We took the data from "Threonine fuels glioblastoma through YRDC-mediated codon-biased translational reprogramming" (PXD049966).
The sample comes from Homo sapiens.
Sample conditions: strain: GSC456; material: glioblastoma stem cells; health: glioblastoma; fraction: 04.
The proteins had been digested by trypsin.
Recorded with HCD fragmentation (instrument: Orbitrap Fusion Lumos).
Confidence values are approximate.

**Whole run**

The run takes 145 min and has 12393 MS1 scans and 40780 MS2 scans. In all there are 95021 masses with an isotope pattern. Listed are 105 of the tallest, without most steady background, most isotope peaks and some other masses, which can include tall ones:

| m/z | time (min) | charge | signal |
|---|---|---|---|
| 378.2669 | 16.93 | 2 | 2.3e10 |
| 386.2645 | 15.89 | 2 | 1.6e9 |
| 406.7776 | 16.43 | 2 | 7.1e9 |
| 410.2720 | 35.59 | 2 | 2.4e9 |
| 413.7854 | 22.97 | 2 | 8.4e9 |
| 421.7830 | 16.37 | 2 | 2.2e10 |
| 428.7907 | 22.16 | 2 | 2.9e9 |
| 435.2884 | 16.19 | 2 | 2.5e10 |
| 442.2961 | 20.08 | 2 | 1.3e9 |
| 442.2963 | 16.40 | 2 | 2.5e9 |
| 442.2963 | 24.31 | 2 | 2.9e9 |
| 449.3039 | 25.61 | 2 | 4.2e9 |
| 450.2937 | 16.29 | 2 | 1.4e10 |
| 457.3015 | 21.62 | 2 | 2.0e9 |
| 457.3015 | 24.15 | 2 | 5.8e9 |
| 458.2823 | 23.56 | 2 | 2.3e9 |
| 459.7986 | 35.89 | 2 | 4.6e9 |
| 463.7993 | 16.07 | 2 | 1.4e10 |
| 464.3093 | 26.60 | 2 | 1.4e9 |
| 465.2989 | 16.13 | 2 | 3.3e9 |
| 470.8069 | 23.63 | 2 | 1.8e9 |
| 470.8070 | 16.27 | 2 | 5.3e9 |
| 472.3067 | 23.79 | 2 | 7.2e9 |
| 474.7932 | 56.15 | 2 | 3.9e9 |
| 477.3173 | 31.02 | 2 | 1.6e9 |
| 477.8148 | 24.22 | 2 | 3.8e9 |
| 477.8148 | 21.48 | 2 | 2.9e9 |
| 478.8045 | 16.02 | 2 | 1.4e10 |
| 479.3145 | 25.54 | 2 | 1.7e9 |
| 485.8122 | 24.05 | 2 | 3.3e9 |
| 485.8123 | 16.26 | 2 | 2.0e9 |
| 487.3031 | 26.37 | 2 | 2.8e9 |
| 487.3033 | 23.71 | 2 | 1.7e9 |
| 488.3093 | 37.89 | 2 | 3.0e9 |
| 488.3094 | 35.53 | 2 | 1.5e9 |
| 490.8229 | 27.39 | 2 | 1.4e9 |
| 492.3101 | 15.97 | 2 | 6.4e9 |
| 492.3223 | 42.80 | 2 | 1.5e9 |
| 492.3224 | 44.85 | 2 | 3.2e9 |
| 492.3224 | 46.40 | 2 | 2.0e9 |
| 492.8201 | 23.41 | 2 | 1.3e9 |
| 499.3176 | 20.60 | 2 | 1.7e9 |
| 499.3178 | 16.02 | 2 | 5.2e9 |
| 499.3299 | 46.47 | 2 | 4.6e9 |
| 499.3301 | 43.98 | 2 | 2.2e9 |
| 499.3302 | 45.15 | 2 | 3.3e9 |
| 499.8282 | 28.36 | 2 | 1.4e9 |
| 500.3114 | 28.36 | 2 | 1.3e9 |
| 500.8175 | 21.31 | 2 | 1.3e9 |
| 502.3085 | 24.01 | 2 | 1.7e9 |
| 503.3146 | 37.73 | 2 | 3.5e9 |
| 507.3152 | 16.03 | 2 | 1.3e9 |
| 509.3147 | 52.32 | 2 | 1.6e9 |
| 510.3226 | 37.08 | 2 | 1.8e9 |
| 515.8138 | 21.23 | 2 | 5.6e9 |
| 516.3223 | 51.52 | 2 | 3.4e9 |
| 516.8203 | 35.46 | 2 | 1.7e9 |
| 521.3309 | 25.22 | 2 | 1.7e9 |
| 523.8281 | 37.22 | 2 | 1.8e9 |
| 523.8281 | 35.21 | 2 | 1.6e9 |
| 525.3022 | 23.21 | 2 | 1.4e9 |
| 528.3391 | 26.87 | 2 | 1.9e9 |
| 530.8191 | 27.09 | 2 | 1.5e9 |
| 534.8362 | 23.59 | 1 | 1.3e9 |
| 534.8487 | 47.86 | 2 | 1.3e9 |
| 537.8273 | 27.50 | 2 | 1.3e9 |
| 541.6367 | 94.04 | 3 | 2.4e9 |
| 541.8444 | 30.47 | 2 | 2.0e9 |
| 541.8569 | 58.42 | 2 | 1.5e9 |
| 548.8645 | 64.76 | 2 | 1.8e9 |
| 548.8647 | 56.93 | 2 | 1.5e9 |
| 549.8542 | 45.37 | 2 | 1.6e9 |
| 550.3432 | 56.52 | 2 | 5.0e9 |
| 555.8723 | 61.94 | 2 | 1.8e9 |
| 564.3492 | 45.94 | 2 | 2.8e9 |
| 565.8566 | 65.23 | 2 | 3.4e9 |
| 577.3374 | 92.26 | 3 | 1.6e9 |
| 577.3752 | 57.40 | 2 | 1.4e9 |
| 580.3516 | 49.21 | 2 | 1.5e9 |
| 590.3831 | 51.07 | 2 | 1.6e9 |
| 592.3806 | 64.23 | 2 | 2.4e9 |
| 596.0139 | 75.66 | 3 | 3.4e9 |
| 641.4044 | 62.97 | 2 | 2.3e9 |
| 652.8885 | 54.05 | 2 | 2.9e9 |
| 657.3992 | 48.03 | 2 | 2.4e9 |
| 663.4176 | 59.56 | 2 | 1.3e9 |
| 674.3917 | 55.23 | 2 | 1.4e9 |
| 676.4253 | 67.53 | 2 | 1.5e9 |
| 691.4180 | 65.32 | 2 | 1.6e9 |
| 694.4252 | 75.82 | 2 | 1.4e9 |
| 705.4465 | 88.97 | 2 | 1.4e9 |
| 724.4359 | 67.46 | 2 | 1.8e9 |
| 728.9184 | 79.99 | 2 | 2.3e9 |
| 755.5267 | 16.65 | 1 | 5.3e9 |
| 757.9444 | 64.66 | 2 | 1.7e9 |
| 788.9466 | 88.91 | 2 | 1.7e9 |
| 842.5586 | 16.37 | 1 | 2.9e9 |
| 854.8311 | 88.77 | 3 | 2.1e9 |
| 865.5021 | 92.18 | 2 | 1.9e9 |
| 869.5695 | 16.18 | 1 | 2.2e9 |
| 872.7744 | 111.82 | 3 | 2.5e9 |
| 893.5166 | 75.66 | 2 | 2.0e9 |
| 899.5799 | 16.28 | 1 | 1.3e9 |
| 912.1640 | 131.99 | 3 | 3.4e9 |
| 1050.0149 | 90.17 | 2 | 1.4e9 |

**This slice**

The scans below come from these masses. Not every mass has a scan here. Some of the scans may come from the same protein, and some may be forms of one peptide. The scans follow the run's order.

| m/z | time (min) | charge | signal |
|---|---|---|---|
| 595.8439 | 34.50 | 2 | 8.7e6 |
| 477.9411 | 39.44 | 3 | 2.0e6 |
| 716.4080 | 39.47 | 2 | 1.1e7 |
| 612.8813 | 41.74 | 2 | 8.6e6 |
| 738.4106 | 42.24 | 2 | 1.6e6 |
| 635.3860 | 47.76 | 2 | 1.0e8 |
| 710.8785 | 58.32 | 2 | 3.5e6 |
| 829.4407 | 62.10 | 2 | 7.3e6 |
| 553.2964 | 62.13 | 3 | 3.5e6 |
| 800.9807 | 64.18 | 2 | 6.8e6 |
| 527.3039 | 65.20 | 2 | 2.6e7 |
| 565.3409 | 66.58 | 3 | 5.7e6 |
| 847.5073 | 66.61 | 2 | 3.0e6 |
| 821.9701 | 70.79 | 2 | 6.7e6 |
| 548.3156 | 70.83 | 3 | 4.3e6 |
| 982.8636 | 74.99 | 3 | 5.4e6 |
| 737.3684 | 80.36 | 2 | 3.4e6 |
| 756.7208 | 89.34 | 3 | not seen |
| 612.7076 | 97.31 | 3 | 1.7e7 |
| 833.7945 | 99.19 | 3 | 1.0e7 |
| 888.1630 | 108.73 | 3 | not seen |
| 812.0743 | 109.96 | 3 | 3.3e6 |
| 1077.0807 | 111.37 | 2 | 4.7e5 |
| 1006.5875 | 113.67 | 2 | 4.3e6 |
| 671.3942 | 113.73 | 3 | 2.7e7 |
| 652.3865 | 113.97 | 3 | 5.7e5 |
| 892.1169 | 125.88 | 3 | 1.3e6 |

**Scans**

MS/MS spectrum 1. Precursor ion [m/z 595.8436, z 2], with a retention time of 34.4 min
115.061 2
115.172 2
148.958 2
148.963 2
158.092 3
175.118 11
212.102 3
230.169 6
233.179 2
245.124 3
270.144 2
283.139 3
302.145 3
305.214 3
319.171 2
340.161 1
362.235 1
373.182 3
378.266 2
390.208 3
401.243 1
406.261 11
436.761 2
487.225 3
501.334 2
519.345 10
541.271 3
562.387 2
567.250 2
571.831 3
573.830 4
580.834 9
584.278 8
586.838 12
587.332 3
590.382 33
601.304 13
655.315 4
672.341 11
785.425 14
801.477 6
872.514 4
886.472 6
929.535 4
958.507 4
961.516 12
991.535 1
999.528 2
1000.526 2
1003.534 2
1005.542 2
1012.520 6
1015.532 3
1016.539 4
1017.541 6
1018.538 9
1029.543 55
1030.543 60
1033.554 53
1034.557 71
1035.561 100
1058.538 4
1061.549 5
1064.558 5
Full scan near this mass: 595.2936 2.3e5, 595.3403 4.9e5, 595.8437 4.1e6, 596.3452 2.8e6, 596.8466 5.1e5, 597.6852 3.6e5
Possible peptides:
1. (tmtpro)-TIAPNAGSR [firm, 99%]
From: Peroxisomal multifunctional enzyme type 2 (HSD17B4, P51659)
Ions assigned:
- y(1)-17, 158.092
- y(1), 175.118
- y(2)-17, 245.124
- internal APN, 283.139
- y(3)-17, 302.145
- whole tag, 305.214
- y(3), 319.171
- internal PNAG, 340.161
- y(4)-17, 373.182
- a(1), 378.266
- y(4), 390.208
- b(1), 406.261
- y(5)-17, 487.225
- b(2)-18, 501.334
- b(2), 519.345
- a(3), 562.387
- y(6)-17, 584.278
- prec-18^2, 586.838
- prec-17^2, 587.332
- b(3), 590.382
- y(6), 601.304
- y(7)-17, 655.315
- y(7), 672.341
- y(8), 785.425
- b(5), 801.477
- b(6), 872.514
- b(7), 929.535

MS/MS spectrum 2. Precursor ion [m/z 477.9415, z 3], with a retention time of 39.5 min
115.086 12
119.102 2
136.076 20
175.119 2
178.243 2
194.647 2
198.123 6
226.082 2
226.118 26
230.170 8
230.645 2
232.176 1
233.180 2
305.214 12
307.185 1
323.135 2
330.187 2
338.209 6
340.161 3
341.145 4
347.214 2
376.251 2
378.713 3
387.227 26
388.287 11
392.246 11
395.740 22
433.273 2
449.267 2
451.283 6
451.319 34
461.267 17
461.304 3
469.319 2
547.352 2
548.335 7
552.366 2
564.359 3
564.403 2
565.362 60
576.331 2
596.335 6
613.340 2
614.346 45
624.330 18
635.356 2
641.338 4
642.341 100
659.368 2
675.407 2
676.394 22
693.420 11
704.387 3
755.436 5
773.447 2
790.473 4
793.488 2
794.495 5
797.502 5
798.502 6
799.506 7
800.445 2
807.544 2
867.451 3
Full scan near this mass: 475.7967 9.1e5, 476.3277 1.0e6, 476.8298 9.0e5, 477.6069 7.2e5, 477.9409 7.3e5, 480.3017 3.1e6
Possible peptides:
1. (tmtpro)-SSYPQNK(tmtpro) [good, 95%]
From: Nucleoporin Nup37 (NUP37, Q8NFH4)
Ions assigned:
- Y immonium, 136.076
- internal PQ-28, 198.123
- internal PQ, 226.118
- whole tag, 305.214
- internal PQN, 340.161
- y(3)^2, 347.214
- y(4)-17^2, 387.227
- b(1), 392.246
- y(4)^2, 395.740
- a(2), 451.283
- y(1), 451.319
- b(2)-18, 461.267
- y(2)-18, 547.352
- y(2)-17, 548.335
- y(2), 565.362
- a(3), 614.346
- b(3)-18, 624.330
- b(3), 642.341
- y(3)-18, 675.407
- y(3)-17, 676.394
- y(3), 693.420
- y(4)-17, 773.447
- y(4), 790.473
- b(5), 867.451

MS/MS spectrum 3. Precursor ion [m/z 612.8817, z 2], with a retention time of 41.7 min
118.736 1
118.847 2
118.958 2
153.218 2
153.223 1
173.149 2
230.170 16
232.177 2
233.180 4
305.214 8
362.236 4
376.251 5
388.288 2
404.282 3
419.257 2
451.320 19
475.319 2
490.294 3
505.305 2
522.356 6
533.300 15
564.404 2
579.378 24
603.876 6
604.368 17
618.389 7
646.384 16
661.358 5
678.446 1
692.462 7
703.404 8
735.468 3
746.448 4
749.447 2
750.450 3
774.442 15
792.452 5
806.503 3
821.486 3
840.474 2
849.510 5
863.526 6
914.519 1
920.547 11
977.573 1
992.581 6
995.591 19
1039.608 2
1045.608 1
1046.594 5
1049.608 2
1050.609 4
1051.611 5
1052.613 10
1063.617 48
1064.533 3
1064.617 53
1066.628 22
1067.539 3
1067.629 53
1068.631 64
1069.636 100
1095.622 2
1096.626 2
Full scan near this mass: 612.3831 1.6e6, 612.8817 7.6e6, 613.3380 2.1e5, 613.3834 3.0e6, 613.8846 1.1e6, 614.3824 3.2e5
Possible peptides:
1. (tmtpro)-GGNIGAK(tmtpro) [firm, 99%]
From: Peroxisomal multifunctional enzyme type 2 (HSD17B4, P51659)
Ions assigned:
- whole tag, 305.214
- b(1), 362.236
- b(2), 419.257
- y(1), 451.320
- a(3), 505.305
- y(2), 522.356
- b(3), 533.300
- y(3), 579.378
- prec-18^2, 603.876
- prec-17^2, 604.368
- a(4), 618.389
- b(4), 646.384
- y(4), 692.462
- b(5), 703.404
- a(6), 746.448
- b(6), 774.442
- y(5), 806.503
- y(6), 863.526

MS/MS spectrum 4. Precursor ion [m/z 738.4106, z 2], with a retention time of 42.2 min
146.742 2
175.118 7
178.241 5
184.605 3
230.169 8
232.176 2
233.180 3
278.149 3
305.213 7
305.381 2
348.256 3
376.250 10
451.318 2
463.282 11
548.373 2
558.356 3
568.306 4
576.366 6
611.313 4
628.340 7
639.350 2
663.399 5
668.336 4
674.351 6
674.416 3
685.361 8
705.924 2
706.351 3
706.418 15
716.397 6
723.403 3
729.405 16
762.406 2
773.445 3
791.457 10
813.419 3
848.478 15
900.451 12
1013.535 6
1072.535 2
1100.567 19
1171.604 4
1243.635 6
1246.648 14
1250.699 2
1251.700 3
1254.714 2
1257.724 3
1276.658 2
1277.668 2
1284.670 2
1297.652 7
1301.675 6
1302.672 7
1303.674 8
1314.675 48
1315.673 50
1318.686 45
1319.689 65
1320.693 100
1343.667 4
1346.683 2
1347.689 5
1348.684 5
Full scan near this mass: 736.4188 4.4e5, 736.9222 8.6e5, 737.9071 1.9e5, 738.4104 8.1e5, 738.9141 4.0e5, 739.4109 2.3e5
Possible peptides:
1. (tmtpro)-ASISQGPPTASR [firm, 99%]
From: Dedicator of cytokinesis protein 6 (DOCK6, Q96HP0)
Ions assigned:
- y(1), 175.118
- whole tag, 305.213
- a(1), 348.256
- b(1), 376.250
- b(2), 463.282
- a(3), 548.373
- b(3)-18, 558.356
- b(3), 576.366
- y(6)-17, 611.313
- y(6), 628.340
- b(4), 663.399
- y(7)-17, 668.336
- y(7), 685.361
- prec-18^2, 729.405
- b(5)-18, 773.445
- b(5), 791.457
- y(8), 813.419
- b(6), 848.478
- y(9), 900.451
- y(10), 1013.535
- y(11), 1100.567
- b(11)-17, 1284.670

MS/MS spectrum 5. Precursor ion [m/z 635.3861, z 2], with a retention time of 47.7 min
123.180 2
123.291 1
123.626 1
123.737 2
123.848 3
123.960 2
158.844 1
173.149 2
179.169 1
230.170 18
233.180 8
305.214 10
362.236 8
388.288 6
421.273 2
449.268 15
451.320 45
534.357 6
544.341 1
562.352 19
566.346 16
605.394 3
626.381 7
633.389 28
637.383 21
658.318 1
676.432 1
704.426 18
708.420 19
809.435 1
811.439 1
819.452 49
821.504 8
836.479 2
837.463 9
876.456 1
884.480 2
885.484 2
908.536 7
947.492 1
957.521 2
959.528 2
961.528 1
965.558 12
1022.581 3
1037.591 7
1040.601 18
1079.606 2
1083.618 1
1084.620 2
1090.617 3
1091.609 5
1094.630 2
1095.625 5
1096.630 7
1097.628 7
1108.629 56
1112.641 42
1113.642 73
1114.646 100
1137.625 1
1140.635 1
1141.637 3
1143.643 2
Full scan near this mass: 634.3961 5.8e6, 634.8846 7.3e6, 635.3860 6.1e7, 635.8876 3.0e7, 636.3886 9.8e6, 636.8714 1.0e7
Possible peptides:
1. (tmtpro)-GSLAADK(tmtpro) [firm, 99%]
From: Peroxisomal multifunctional enzyme type 2 (HSD17B4, P51659)
Ions assigned:
- whole tag, 305.214
- b(1), 362.236
- a(2), 421.273
- b(2), 449.268
- y(1), 451.320
- a(3), 534.357
- b(3)-18, 544.341
- b(3), 562.352
- y(2), 566.346
- a(4), 605.394
- prec-18^2, 626.381
- b(4), 633.389
- y(3), 637.383
- a(5), 676.432
- b(5), 704.426
- y(4), 708.420
- b(6), 819.452
- y(5), 821.504
- y(6), 908.536

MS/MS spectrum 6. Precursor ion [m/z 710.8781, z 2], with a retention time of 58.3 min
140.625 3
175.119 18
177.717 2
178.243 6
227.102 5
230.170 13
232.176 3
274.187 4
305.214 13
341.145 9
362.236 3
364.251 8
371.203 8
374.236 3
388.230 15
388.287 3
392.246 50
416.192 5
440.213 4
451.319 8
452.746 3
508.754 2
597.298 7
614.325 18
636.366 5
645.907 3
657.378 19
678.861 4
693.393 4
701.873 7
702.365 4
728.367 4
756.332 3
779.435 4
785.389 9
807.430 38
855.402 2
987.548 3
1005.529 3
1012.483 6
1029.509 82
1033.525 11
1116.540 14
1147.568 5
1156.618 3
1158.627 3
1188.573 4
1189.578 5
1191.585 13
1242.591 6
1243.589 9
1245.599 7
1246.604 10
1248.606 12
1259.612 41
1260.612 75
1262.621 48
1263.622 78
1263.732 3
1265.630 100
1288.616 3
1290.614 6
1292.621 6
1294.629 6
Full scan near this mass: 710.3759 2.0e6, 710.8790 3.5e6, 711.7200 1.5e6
Possible peptides:
1. (tmtpro)-SPFGNPENVR [firm, 99%]
From: Dedicator of cytokinesis protein 6 (DOCK6, Q96HP0)
Ions assigned:
- y(1), 175.119
- y(2), 274.187
- whole tag, 305.214
- internal NPE, 341.145
- a(1), 364.251
- y(3)-17, 371.203
- y(3), 388.230
- b(1), 392.246
- internal PFGN, 416.192
- internal PENV, 440.213
- y(5)-17, 597.298
- y(5), 614.325
- b(3), 636.366
- b(4), 693.393
- prec-18^2, 701.873
- prec-17^2, 702.365
- y(6), 728.367
- a(5), 779.435
- y(7), 785.389
- b(5), 807.430
- a(7), 1005.529
- y(9)-17, 1012.483
- y(9), 1029.509
- b(7), 1033.525
- b(8), 1147.568

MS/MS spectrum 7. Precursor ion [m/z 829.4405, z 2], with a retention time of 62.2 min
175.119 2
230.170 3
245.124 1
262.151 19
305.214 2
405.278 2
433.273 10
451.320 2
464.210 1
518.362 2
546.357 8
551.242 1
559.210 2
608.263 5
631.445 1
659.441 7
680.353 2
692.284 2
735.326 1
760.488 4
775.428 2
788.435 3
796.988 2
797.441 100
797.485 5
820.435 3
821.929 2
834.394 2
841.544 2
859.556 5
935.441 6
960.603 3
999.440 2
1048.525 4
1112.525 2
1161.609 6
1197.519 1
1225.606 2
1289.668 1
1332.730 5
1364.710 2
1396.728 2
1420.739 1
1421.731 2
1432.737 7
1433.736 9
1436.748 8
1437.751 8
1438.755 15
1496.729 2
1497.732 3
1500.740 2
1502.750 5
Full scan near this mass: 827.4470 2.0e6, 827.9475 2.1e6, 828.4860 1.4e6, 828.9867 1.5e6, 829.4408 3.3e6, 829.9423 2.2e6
Possible peptides:
1. (tmtpro)-QLITVTM(ox)SSDSR [firm, 99%]
From: Pyruvate dehydrogenase protein X component, mitochondrial (PDHX, O00330)
Ions assigned:
- y(1), 175.119
- y(2)-17, 245.124
- y(2), 262.151
- whole tag, 305.214
- a(1), 405.278
- b(1), 433.273
- y(4), 464.210
- a(2), 518.362
- b(2), 546.357
- y(5), 551.242
- a(3), 631.445
- b(3), 659.441
- y(7)-64, 735.326
- b(4), 760.488
- prec-64^2, 797.441
- prec-18^2, 820.435
- y(8)-64, 834.394
- b(5)-18, 841.544
- b(5), 859.556
- y(9)-64, 935.441
- b(6), 960.603
- y(9), 999.440
- y(10)-64, 1048.525
- y(10), 1112.525
- y(11)-64, 1161.609
- y(11), 1225.606
- b(10)-64, 1332.730
- b(10), 1396.728

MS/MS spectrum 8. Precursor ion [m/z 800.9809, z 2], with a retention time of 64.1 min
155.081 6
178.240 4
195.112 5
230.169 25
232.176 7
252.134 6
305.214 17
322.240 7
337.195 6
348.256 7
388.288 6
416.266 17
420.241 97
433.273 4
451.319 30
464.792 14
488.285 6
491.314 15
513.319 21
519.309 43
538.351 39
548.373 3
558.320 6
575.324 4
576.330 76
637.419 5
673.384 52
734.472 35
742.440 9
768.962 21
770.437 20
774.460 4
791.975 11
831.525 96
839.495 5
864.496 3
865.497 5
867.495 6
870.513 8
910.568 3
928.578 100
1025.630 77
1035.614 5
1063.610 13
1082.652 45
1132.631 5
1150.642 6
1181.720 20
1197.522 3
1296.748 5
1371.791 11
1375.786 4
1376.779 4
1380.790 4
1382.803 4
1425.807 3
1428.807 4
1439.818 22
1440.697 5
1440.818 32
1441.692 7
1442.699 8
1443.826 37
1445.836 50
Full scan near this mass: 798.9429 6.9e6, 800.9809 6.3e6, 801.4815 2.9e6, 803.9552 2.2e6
Possible peptides:
1. (tmtpro)-DVGPPPPVSK(tmtpro) [firm, 99%]
From: Pyruvate dehydrogenase protein X component, mitochondrial (PDHX, O00330)
Ions assigned:
- internal GP, 155.081
- internal PP, 195.112
- internal GPP, 252.134
- whole tag, 305.214
- y(5)^2, 416.266
- b(1), 420.241
- y(1), 451.319
- y(6)^2, 464.792
- internal PPPPV, 488.285
- a(2), 491.314
- y(7)^2, 513.319
- b(2), 519.309
- y(2), 538.351
- b(3)-18, 558.320
- b(3), 576.330
- y(3), 637.419
- b(4), 673.384
- y(4), 734.472
- a(5), 742.440
- b(5), 770.437
- prec-18^2, 791.975
- y(5), 831.525
- a(6), 839.495
- b(6), 867.495
- y(6)-18, 910.568
- y(6), 928.578
- y(7), 1025.630
- a(8), 1035.614
- b(8), 1063.610
- y(8), 1082.652
- b(9)-18, 1132.631
- b(9), 1150.642
- y(9), 1181.720

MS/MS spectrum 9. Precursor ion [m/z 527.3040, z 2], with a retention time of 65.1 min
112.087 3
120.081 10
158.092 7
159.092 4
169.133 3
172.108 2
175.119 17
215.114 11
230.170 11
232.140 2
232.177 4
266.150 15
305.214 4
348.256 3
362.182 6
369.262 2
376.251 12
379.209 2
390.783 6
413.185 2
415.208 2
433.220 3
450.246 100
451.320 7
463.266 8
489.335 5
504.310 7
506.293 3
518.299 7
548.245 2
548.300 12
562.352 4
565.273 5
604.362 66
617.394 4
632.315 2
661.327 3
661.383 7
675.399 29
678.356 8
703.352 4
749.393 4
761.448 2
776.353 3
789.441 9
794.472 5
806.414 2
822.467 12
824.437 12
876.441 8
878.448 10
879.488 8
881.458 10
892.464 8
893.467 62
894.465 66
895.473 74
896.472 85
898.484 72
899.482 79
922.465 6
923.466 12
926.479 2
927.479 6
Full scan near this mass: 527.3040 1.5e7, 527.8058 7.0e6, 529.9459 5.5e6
Possible peptides:
1. (tmtpro)-ALDAFGR [firm, 99%]
From: Peroxisomal multifunctional enzyme type 2 (HSD17B4, P51659)
Ions assigned:
- R-17 immonium, 112.087
- F immonium, 120.081
- y(1)-17, 158.092
- y(1), 175.119
- y(2)-17, 215.114
- y(2), 232.140
- whole tag, 305.214
- a(1), 348.256
- y(3)-17, 362.182
- b(1), 376.251
- y(3), 379.209
- y(4)-17, 433.220
- y(4), 450.246
- b(2), 489.335
- prec-18^2, 518.299
- y(5)-17, 548.245
- y(5), 565.273
- b(3), 604.362
- y(6)-17, 661.327
- b(4), 675.399
- y(6), 678.356
- a(5), 794.472
- b(5), 822.467
- b(6), 879.488

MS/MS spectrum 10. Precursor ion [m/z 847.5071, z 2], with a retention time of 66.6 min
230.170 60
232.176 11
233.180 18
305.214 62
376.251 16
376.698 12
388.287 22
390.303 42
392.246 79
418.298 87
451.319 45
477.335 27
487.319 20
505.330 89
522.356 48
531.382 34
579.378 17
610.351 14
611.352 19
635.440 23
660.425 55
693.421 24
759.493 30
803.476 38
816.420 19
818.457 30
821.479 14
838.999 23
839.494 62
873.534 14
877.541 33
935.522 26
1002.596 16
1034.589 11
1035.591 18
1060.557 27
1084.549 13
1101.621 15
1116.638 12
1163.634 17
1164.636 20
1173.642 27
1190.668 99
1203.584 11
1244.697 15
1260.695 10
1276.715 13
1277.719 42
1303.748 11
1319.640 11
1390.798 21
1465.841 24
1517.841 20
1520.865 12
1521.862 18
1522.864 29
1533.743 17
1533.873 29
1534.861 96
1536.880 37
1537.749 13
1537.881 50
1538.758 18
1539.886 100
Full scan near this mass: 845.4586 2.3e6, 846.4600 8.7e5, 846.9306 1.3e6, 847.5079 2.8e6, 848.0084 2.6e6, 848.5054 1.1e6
Possible peptides:
1. (tmtpro)-IIEVNQNQK(tmtpro) [firm, 99%]
From: Transcription intermediary factor 1-alpha (TRIM24, O15164)
Ions assigned:
- whole tag, 305.214
- a(1), 390.303
- b(1), 418.298
- y(1), 451.319
- b(2), 531.382
- y(2), 579.378
- b(3), 660.425
- y(3), 693.421
- b(4), 759.493
- y(4), 821.479
- prec-17^2, 838.999
- b(5), 873.534
- y(5), 935.522
- y(6), 1034.589
- y(7), 1163.634
- y(7) iso1, 1164.636
- y(8), 1276.715

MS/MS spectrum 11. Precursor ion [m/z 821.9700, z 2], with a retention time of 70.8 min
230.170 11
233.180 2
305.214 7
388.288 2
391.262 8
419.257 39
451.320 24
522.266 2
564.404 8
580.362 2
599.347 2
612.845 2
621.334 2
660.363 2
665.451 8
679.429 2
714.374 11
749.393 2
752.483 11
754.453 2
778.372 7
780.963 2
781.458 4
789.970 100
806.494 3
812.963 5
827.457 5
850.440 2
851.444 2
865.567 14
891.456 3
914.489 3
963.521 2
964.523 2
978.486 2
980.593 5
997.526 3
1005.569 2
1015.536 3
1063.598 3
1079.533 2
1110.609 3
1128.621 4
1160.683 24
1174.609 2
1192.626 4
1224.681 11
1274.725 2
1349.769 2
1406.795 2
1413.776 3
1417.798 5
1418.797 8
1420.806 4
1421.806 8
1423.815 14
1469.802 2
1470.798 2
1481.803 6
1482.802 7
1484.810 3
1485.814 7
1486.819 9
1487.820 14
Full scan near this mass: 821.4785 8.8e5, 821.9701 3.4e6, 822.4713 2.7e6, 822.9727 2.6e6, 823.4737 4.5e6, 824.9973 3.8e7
Possible peptides:
1. (tmtpro)-NPM(ox)DLSTIK(tmtpro) [firm, 99%]
From: Transcription intermediary factor 1-alpha (TRIM24, O15164) (or a close relative)
Ions assigned:
- whole tag, 305.214
- a(1), 391.262
- b(1), 419.257
- y(1), 451.320
- y(2), 564.404
- b(3)-64, 599.347
- y(8)^2, 612.845
- y(3), 665.451
- b(4)-64, 714.374
- y(4), 752.483
- b(4), 778.372
- prec-64^2, 789.970
- prec-18^2, 812.963
- b(5)-64, 827.457
- y(5), 865.567
- b(5), 891.456
- b(6)-64, 914.489
- b(6), 978.486
- y(6), 980.593
- b(7)-64, 1015.536
- b(7), 1079.533
- y(7)-17, 1110.609
- b(8)-64, 1128.621
- y(8)-64, 1160.683
- b(8)-18, 1174.609
- b(8), 1192.626
- y(8), 1224.681
Likely interfering peptide: (tmtpro)-GC(cam)VQTLVEK(tmtpro) [z=2] - b(2) 522.266, y(2) 580.362, b(3) 621.334, y(3) 679.429, b(4) 749.393, b(5) 850.440, b(6) 963.521

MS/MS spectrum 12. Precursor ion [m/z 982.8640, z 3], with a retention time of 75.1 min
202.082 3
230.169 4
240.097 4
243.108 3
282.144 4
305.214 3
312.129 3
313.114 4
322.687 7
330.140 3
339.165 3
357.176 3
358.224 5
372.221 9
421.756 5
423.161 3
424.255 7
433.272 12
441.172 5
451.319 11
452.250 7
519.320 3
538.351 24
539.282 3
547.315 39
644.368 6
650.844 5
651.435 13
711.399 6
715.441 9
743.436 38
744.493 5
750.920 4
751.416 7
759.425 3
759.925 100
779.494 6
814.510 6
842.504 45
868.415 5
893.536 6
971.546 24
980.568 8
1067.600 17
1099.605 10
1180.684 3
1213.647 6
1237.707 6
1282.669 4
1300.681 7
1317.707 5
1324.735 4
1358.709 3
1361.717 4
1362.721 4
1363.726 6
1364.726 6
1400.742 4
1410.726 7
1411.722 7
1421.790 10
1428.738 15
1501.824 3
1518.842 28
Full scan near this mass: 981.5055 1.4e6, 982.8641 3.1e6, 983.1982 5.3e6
Possible peptides:
1. (tmtpro)-QNPVVEQNSQPPSGLSSNQLSK(tmtpro) [firm, 99%]
From: Transcription intermediary factor 1-alpha (TRIM24, O15164)
Ions assigned:
- internal NS, 202.082
- internal QN, 243.108
- internal PPS, 282.144
- whole tag, 305.214
- internal QNS-18, 312.129
- internal QNS, 330.140
- internal PPSG, 339.165
- internal VEQ, 357.176
- b(1), 433.272
- y(1), 451.319
- internal PPSGL, 452.250
- a(2), 519.320
- y(2), 538.351
- internal PPSGLS, 539.282
- b(2), 547.315
- b(3), 644.368
- y(3), 651.435
- y(11)^2, 711.399
- a(4), 715.441
- b(4), 743.436
- y(12)-18^2, 750.920
- y(12)-17^2, 751.416
- y(12)^2, 759.925
- y(4), 779.494
- a(5), 814.510
- b(5), 842.504
- y(5), 893.536
- b(6), 971.546
- y(6), 980.568
- y(7), 1067.600
- b(7), 1099.605
- y(8), 1180.684
- b(8), 1213.647
- y(9), 1237.707
- b(9)-18, 1282.669
- b(9), 1300.681
- y(10), 1324.735
- a(10), 1400.742
- b(10)-18, 1410.726
- b(10)-17, 1411.722
- y(11), 1421.790
- b(10), 1428.738
- y(12)-17, 1501.824
- y(12), 1518.842

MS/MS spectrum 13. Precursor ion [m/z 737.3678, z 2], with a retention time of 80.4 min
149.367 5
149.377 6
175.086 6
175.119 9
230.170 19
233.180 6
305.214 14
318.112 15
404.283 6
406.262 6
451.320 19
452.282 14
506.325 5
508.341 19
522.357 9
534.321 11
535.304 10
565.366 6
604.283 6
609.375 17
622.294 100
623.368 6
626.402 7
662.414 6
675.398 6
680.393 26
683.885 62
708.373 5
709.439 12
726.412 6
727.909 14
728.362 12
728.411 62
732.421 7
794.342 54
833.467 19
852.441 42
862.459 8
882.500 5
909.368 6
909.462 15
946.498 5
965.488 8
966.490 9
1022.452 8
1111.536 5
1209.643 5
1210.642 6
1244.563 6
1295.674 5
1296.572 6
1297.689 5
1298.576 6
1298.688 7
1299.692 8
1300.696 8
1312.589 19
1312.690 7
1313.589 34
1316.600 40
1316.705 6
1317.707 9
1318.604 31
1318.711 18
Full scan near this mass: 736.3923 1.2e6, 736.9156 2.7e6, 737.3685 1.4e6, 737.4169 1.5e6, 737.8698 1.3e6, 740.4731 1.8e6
Possible peptides: no confident match

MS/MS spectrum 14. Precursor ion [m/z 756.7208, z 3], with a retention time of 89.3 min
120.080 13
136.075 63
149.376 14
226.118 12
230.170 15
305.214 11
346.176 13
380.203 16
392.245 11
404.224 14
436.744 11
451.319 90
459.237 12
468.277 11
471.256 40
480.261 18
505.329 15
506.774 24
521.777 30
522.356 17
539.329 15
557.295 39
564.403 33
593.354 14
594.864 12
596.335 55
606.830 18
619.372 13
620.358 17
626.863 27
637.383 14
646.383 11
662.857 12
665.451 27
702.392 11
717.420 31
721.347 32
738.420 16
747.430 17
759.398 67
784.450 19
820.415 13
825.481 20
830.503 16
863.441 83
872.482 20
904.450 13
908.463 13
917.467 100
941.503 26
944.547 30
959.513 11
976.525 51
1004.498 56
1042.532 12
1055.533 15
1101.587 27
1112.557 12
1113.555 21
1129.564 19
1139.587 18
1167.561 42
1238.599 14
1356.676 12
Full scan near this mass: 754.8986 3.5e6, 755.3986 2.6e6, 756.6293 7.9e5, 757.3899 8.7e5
Possible peptides:
1. (tmtpro)-YQYLSAAYSPVTTDTQR [firm, 99%]
From: Dedicator of cytokinesis protein 6 (DOCK6, Q96HP0)
Ions assigned:
- Y immonium, 136.075
- whole tag, 305.214
- y(3), 404.224
- y(8)^2, 459.237
- b(1), 468.277
- b(2), 596.335
- y(6), 721.347
- b(3), 759.398
- y(7), 820.415
- b(4), 872.482
- y(8), 917.467
- b(5)-18, 941.503
- b(5), 959.513
- y(9), 1004.498
- b(7), 1101.587
- y(10), 1167.561
- y(11), 1238.599

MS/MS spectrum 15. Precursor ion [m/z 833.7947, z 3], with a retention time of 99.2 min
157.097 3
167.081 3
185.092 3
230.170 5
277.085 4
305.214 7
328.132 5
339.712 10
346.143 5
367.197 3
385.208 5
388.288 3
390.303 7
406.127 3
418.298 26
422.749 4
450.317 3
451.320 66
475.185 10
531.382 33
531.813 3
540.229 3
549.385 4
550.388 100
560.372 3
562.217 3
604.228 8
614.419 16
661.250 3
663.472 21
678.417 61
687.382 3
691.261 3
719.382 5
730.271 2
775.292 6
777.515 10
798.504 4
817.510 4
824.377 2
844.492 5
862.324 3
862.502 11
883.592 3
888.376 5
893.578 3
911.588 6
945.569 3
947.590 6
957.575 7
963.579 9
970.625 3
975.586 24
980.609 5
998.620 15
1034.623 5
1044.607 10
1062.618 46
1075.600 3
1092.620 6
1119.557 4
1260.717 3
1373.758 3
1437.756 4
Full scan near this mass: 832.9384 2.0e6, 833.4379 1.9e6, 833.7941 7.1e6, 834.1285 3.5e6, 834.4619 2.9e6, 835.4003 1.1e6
Possible peptides:
1. (tmtpro)-ILM(ox)PSLSPTM(ox)EEGNIVK(tmtpro) [firm, 99%]
From: Pyruvate dehydrogenase protein X component, mitochondrial (PDHX, O00330)
Ions assigned:
- internal PS-28, 157.097
- internal PS-18, 167.081
- internal PS, 185.092
- internal M(ox)E, 277.085
- whole tag, 305.214
- internal PTM(ox)-18, 328.132
- internal PTM(ox), 346.143
- internal PSLS, 385.208
- a(1), 390.303
- internal M(ox)EE, 406.127
- b(1), 418.298
- y(1), 451.320
- internal PTM(ox)E, 475.185
- b(2), 531.382
- y(2), 550.388
- internal PTM(ox)EE, 604.228
- b(3)-64, 614.419
- internal PTM(ox)EEG, 661.250
- y(3), 663.472
- b(3), 678.417
- y(10)-64^2, 687.382
- y(10)^2, 719.382
- y(4), 777.515
- b(5)-64, 798.504
- y(5)-17, 817.510
- b(5)-18, 844.492
- b(5), 862.502
- b(6)-64, 911.588
- y(6)-18, 945.569
- a(6), 947.590
- b(6)-18, 957.575
- y(6), 963.579
- b(6), 975.586
- b(7)-64, 998.620
- a(7), 1034.623
- b(7)-18, 1044.607
- b(7), 1062.618
- y(7)-17, 1075.600
- y(7), 1092.620
- b(9), 1260.717
- y(10)-64, 1373.758
- y(10), 1437.756

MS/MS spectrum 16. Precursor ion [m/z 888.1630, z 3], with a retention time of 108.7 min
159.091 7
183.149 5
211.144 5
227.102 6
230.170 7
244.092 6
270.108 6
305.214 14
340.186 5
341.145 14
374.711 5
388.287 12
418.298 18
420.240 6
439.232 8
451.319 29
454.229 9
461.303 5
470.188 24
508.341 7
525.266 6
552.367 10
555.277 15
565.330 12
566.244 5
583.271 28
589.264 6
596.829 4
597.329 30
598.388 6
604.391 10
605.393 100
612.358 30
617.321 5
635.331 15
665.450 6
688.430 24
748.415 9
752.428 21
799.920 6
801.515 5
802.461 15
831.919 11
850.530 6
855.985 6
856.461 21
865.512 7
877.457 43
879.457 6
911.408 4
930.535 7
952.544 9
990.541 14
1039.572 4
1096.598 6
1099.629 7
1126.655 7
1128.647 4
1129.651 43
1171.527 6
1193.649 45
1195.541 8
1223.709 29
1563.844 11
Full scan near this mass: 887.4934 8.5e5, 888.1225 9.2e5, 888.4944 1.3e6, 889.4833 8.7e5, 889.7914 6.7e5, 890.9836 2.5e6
Possible peptides:
1. (tmtpro)-LPGTEPSLPDGAPPVTVQAATLAR [good, 90%]
From: Dedicator of cytokinesis protein 6 (DOCK6, Q96HP0)
Ions assigned:
- whole tag, 305.214
- b(1), 418.298
- y(12)^2, 612.358
- b(5), 802.461
- y(9), 930.535
- b(8), 1099.629
- y(11), 1126.655
- y(12), 1223.709
- y(16), 1563.844

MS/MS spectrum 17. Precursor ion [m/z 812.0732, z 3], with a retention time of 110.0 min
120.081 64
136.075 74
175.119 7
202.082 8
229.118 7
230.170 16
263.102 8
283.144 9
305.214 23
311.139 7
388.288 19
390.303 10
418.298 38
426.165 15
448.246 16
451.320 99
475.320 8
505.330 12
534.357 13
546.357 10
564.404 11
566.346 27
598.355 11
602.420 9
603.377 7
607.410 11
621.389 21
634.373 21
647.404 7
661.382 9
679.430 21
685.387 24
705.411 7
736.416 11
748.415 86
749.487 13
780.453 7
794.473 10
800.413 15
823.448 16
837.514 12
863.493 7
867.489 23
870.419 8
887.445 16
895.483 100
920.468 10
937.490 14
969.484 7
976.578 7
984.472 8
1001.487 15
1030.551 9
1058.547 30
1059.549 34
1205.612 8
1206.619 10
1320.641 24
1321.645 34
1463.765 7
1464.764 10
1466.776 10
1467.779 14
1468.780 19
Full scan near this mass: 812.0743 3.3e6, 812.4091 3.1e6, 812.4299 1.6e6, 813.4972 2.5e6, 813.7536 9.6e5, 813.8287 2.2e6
Possible peptides:
1. (tmtpro)-ISENFYFDLNSDSM(ox)K(tmtpro) [firm, 99%]
From: Dedicator of cytokinesis protein 6 (DOCK6, Q96HP0)
Ions assigned:
- F immonium, 120.081
- Y immonium, 136.075
- internal NS, 202.082
- internal DL, 229.118
- internal FD, 263.102
- internal FY-28, 283.144
- whole tag, 305.214
- internal FY, 311.139
- a(1), 390.303
- b(1), 418.298
- internal YFD, 426.165
- y(1), 451.320
- b(2), 505.330
- y(2)-64, 534.357
- y(2), 598.355
- y(3)-64, 621.389
- b(3), 634.373
- y(3), 685.387
- y(4)-64, 736.416
- b(4), 748.415
- y(4), 800.413
- y(5)-64, 823.448
- a(5), 867.489
- y(5)-17, 870.419
- y(5), 887.445
- b(5), 895.483
- y(6)-64, 937.490
- y(6), 1001.487
- a(6), 1030.551
- b(6), 1058.547
- b(6) iso1, 1059.549
- b(7), 1205.612
- b(7) iso1, 1206.619
- b(8), 1320.641
- b(8) iso1, 1321.645

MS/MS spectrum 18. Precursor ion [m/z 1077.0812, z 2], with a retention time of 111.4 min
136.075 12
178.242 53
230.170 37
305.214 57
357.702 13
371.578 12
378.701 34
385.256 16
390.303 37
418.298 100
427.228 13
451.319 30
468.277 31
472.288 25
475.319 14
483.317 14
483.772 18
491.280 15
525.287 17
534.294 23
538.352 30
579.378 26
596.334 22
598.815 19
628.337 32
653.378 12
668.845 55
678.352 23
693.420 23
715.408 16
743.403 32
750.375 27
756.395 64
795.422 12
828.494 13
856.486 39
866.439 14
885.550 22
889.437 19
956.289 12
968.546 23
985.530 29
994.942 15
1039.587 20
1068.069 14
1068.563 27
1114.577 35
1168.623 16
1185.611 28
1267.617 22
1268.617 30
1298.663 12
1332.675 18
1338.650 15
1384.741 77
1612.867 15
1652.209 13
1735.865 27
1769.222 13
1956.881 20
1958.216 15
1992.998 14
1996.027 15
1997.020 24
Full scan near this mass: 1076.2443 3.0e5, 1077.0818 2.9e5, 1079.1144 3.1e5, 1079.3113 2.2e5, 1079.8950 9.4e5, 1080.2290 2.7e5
Possible peptides:
1. (tmtpro)-YQFIEEAFQNQK(tmtpro) [fair, 75%]
2. (tmtpro)-YQFLEEAFQNQK(tmtpro) [speculative, 25%]
The I/L forms fit the peaks equally well.
From: Transcription intermediary factor 1-alpha (TRIM24, O15164) (or a close relative)
Ions assigned for the leading candidate:
- Y immonium, 136.075
- whole tag, 305.214
- y(1), 451.319
- b(1), 468.277
- y(2), 579.378
- b(2), 596.334
- y(3), 693.420
- a(3), 715.408
- b(3), 743.403
- a(4), 828.494
- b(4), 856.486
- y(5), 968.546
- b(5), 985.530
- y(6), 1039.587
- prec-18^2, 1068.069
- prec-17^2, 1068.563
- b(6), 1114.577
- y(7), 1168.623
- b(7), 1185.611
- b(8), 1332.675

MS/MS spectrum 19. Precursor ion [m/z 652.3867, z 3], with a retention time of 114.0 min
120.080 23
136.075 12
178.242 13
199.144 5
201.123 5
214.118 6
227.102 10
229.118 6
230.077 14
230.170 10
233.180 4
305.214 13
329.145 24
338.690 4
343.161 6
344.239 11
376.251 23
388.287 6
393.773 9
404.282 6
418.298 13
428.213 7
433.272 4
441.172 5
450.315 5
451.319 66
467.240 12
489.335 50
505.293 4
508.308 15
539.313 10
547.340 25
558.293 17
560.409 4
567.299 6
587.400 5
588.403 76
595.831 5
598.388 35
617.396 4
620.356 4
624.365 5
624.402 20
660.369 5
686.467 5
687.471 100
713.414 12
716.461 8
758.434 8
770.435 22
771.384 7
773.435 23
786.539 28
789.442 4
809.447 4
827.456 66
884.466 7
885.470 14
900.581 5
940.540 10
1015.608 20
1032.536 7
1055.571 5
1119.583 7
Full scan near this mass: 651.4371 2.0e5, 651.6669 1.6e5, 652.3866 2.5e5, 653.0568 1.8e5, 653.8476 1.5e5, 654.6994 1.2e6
Possible peptides:
1. (tmtpro)-ALVVVNDLGGDFK(tmtpro) [firm, 99%]
From: Peroxisomal multifunctional enzyme type 2 (HSD17B4, P51659)
Ions assigned:
- F immonium, 120.080
- internal VV, 199.144
- internal DL-28, 201.123
- internal VN, 214.118
- internal DL, 229.118
- internal ND, 230.077
- whole tag, 305.214
- internal VND, 329.145
- internal NDL, 343.161
- b(1), 376.251
- internal VVND, 428.213
- y(1), 451.319
- b(2), 489.335
- a(3), 560.409
- b(3), 588.403
- y(2), 598.388
- b(4), 687.471
- y(3), 713.414
- y(4), 770.435
- b(5), 786.539
- y(5)-18, 809.447
- y(5), 827.456
- b(6), 900.581
- y(6), 940.540
- b(7), 1015.608
- y(7), 1055.571

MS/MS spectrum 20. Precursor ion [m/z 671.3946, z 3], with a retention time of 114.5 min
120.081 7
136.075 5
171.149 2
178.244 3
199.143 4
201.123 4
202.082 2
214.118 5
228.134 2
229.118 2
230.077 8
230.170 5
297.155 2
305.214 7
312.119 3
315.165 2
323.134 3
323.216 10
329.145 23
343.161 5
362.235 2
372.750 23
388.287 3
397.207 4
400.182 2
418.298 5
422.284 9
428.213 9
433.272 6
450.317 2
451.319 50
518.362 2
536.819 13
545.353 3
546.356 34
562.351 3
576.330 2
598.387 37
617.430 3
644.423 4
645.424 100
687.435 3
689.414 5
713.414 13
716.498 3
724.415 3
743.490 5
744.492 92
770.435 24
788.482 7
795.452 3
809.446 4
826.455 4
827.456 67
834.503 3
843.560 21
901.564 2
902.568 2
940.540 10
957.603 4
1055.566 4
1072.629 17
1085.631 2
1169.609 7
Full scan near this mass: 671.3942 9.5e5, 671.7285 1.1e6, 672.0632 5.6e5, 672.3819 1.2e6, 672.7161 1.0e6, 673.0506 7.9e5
Against scan 19, this peptide measures about 57.02 Da heavier. Recurring here: that scan's y(1), y(2), y(3), y(4), y(5), y(6) and y(7). Moved by the same mass: that scan's b(1) to 433.272 (b(2) here), b(2) to 546.356 (b(3) here), b(3) to 645.424 (b(4) here), b(4) to 744.492 (b(5) here), b(5) to 843.560 (b(6) here).
Possible peptides:
1. (tmtpro)-GALVVVNDLGGDFK(tmtpro) [firm, 99%]
From: Peroxisomal multifunctional enzyme type 2 (HSD17B4, P51659)
Ions assigned:
- F immonium, 120.081
- internal VV-28, 171.149
- internal VV, 199.143
- internal DL-28, 201.123
- internal ND-28, 202.082
- internal VN, 214.118
- internal LGG, 228.134
- internal DL, 229.118
- internal ND, 230.077
- whole tag, 305.214
- internal VND, 329.145
- internal NDL, 343.161
- b(1), 362.235
- internal NDLG, 400.182
- internal VVND, 428.213
- b(2), 433.272
- y(1), 451.319
- a(3), 518.362
- b(3), 546.356
- y(2), 598.387
- a(4), 617.430
- b(4), 645.424
- y(3), 713.414
- a(5), 716.498
- b(5), 744.492
- y(4), 770.435
- y(5)-18, 809.446
- y(5), 827.456
- b(6), 843.560
- y(6), 940.540
- b(7), 957.603
- y(7), 1055.566
- b(8), 1072.629
- y(8), 1169.609

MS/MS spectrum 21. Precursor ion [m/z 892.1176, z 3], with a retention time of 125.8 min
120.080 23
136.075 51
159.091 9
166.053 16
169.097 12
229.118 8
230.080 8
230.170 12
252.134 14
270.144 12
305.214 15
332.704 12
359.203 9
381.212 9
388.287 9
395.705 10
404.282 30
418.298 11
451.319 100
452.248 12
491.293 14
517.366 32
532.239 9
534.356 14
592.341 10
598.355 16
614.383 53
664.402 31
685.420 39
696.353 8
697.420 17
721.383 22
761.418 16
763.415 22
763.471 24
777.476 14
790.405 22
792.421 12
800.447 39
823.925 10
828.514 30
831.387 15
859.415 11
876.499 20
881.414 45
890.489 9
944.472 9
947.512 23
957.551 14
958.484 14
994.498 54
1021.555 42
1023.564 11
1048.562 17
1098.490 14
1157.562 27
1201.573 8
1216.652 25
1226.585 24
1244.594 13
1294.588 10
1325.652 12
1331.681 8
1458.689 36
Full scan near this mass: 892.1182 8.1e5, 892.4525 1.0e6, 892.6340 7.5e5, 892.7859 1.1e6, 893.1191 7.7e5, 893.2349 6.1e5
Possible peptides:
1. (tmtpro)-WTEC(cam)LYSVDPATFDAYK(tmtpro) [firm, 99%]
From: Oxysterol-binding protein-related protein 1 (OSBPL1A, Q9BXW6)
Ions assigned:
- F immonium, 120.080
- Y immonium, 136.075
- W immonium, 159.091
- internal PA, 169.097
- internal PAT-18, 252.134
- internal PAT, 270.144
- whole tag, 305.214
- y(1), 451.319
- b(1), 491.293
- internal PATFD, 532.239
- b(2), 592.341
- y(2), 614.383
- y(3), 685.420
- b(3), 721.383
- y(4), 800.447
- b(4), 881.414
- y(5), 947.512
- b(5), 994.498
- y(6), 1048.562
- b(6), 1157.562
- y(8), 1216.652
- b(7)-18, 1226.585
- b(7), 1244.594
- b(8)-18, 1325.652
- y(9), 1331.681
- b(9), 1458.689

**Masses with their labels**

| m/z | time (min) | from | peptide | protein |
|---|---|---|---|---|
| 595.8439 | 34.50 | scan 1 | (tmtpro)-TIAPNAGSR | HSD17B4 |
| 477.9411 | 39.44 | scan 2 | (tmtpro)-SSYPQNK(tmtpro) | NUP37 |
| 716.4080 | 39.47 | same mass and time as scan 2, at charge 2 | (tmtpro)-SSYPQNK(tmtpro) | NUP37 |
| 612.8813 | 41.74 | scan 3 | (tmtpro)-GGNIGAK(tmtpro) | HSD17B4 |
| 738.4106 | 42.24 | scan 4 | (tmtpro)-ASISQGPPTASR | DOCK6 |
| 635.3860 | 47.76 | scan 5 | (tmtpro)-GSLAADK(tmtpro) | HSD17B4 |
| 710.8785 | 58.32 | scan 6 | (tmtpro)-SPFGNPENVR | DOCK6 |
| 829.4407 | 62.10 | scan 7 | (tmtpro)-QLITVTM(ox)SSDSR | PDHX |
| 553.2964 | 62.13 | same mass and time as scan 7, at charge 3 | (tmtpro)-QLITVTM(ox)SSDSR | PDHX |
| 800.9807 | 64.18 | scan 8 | (tmtpro)-DVGPPPPVSK(tmtpro) | PDHX |
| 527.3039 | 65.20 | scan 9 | (tmtpro)-ALDAFGR | HSD17B4 |
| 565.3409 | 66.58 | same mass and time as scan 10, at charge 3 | (tmtpro)-IIEVNQNQK(tmtpro) | TRIM24 |
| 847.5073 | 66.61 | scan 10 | (tmtpro)-IIEVNQNQK(tmtpro) | TRIM24 |
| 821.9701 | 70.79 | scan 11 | (tmtpro)-NPM(ox)DLSTIK(tmtpro) | TRIM24 (or a close relative) |
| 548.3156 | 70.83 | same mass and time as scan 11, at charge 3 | (tmtpro)-NPM(ox)DLSTIK(tmtpro) | TRIM24 (or a close relative) |
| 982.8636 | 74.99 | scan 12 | (tmtpro)-QNPVVEQNSQPPSGLSSNQLSK(tmtpro) | TRIM24 |
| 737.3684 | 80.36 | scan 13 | unknown | - |
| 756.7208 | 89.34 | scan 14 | (tmtpro)-YQYLSAAYSPVTTDTQR | DOCK6 |
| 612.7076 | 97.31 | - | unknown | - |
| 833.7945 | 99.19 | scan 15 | (tmtpro)-ILM(ox)PSLSPTM(ox)EEGNIVK(tmtpro) | PDHX |
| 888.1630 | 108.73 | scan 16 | (tmtpro)-LPGTEPSLPDGAPPVTVQAATLAR | DOCK6 |
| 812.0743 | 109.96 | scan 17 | (tmtpro)-ISENFYFDLNSDSM(ox)K(tmtpro) | DOCK6 |
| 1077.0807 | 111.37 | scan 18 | (tmtpro)-YQFIEEAFQNQK(tmtpro) (I or L uncertain) | TRIM24 (or a close relative) |
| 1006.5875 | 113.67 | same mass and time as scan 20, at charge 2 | (tmtpro)-GALVVVNDLGGDFK(tmtpro) | HSD17B4 |
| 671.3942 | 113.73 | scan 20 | (tmtpro)-GALVVVNDLGGDFK(tmtpro) | HSD17B4 |
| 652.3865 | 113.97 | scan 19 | (tmtpro)-ALVVVNDLGGDFK(tmtpro) | HSD17B4 |
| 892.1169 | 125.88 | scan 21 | (tmtpro)-WTEC(cam)LYSVDPATFDAYK(tmtpro) | OSBPL1A |

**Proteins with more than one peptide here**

- Scans 1, 3, 5, 9, 19 and 20: 6 peptides of Peroxisomal multifunctional enzyme type 2 (HSD17B4, P51659). These scans cover residues 33-46, 51-57, 86-92, 191-199 and 657-663 of its 736 residues.
- Scans 4, 6, 14, 16 and 17: 5 peptides of Dedicator of cytokinesis protein 6 (DOCK6, Q96HP0). These scans cover residues 127-143, 292-306, 842-865, 1229-1240 and 1343-1352 of its 2047 residues.
- Scans 7, 8 and 15: 3 peptides of Pyruvate dehydrogenase protein X component, mitochondrial (PDHX, O00330). These scans cover residues 59-75, 146-155 and 465-476 of its 501 residues.
- Scans 10, 11, 12 and 18: 4 peptides of Transcription intermediary factor 1-alpha (TRIM24, O15164). These scans cover residues 256-267, 295-303, 437-458 and 941-949 of its 1050 residues. 2 of the peptides could also come from a close relative.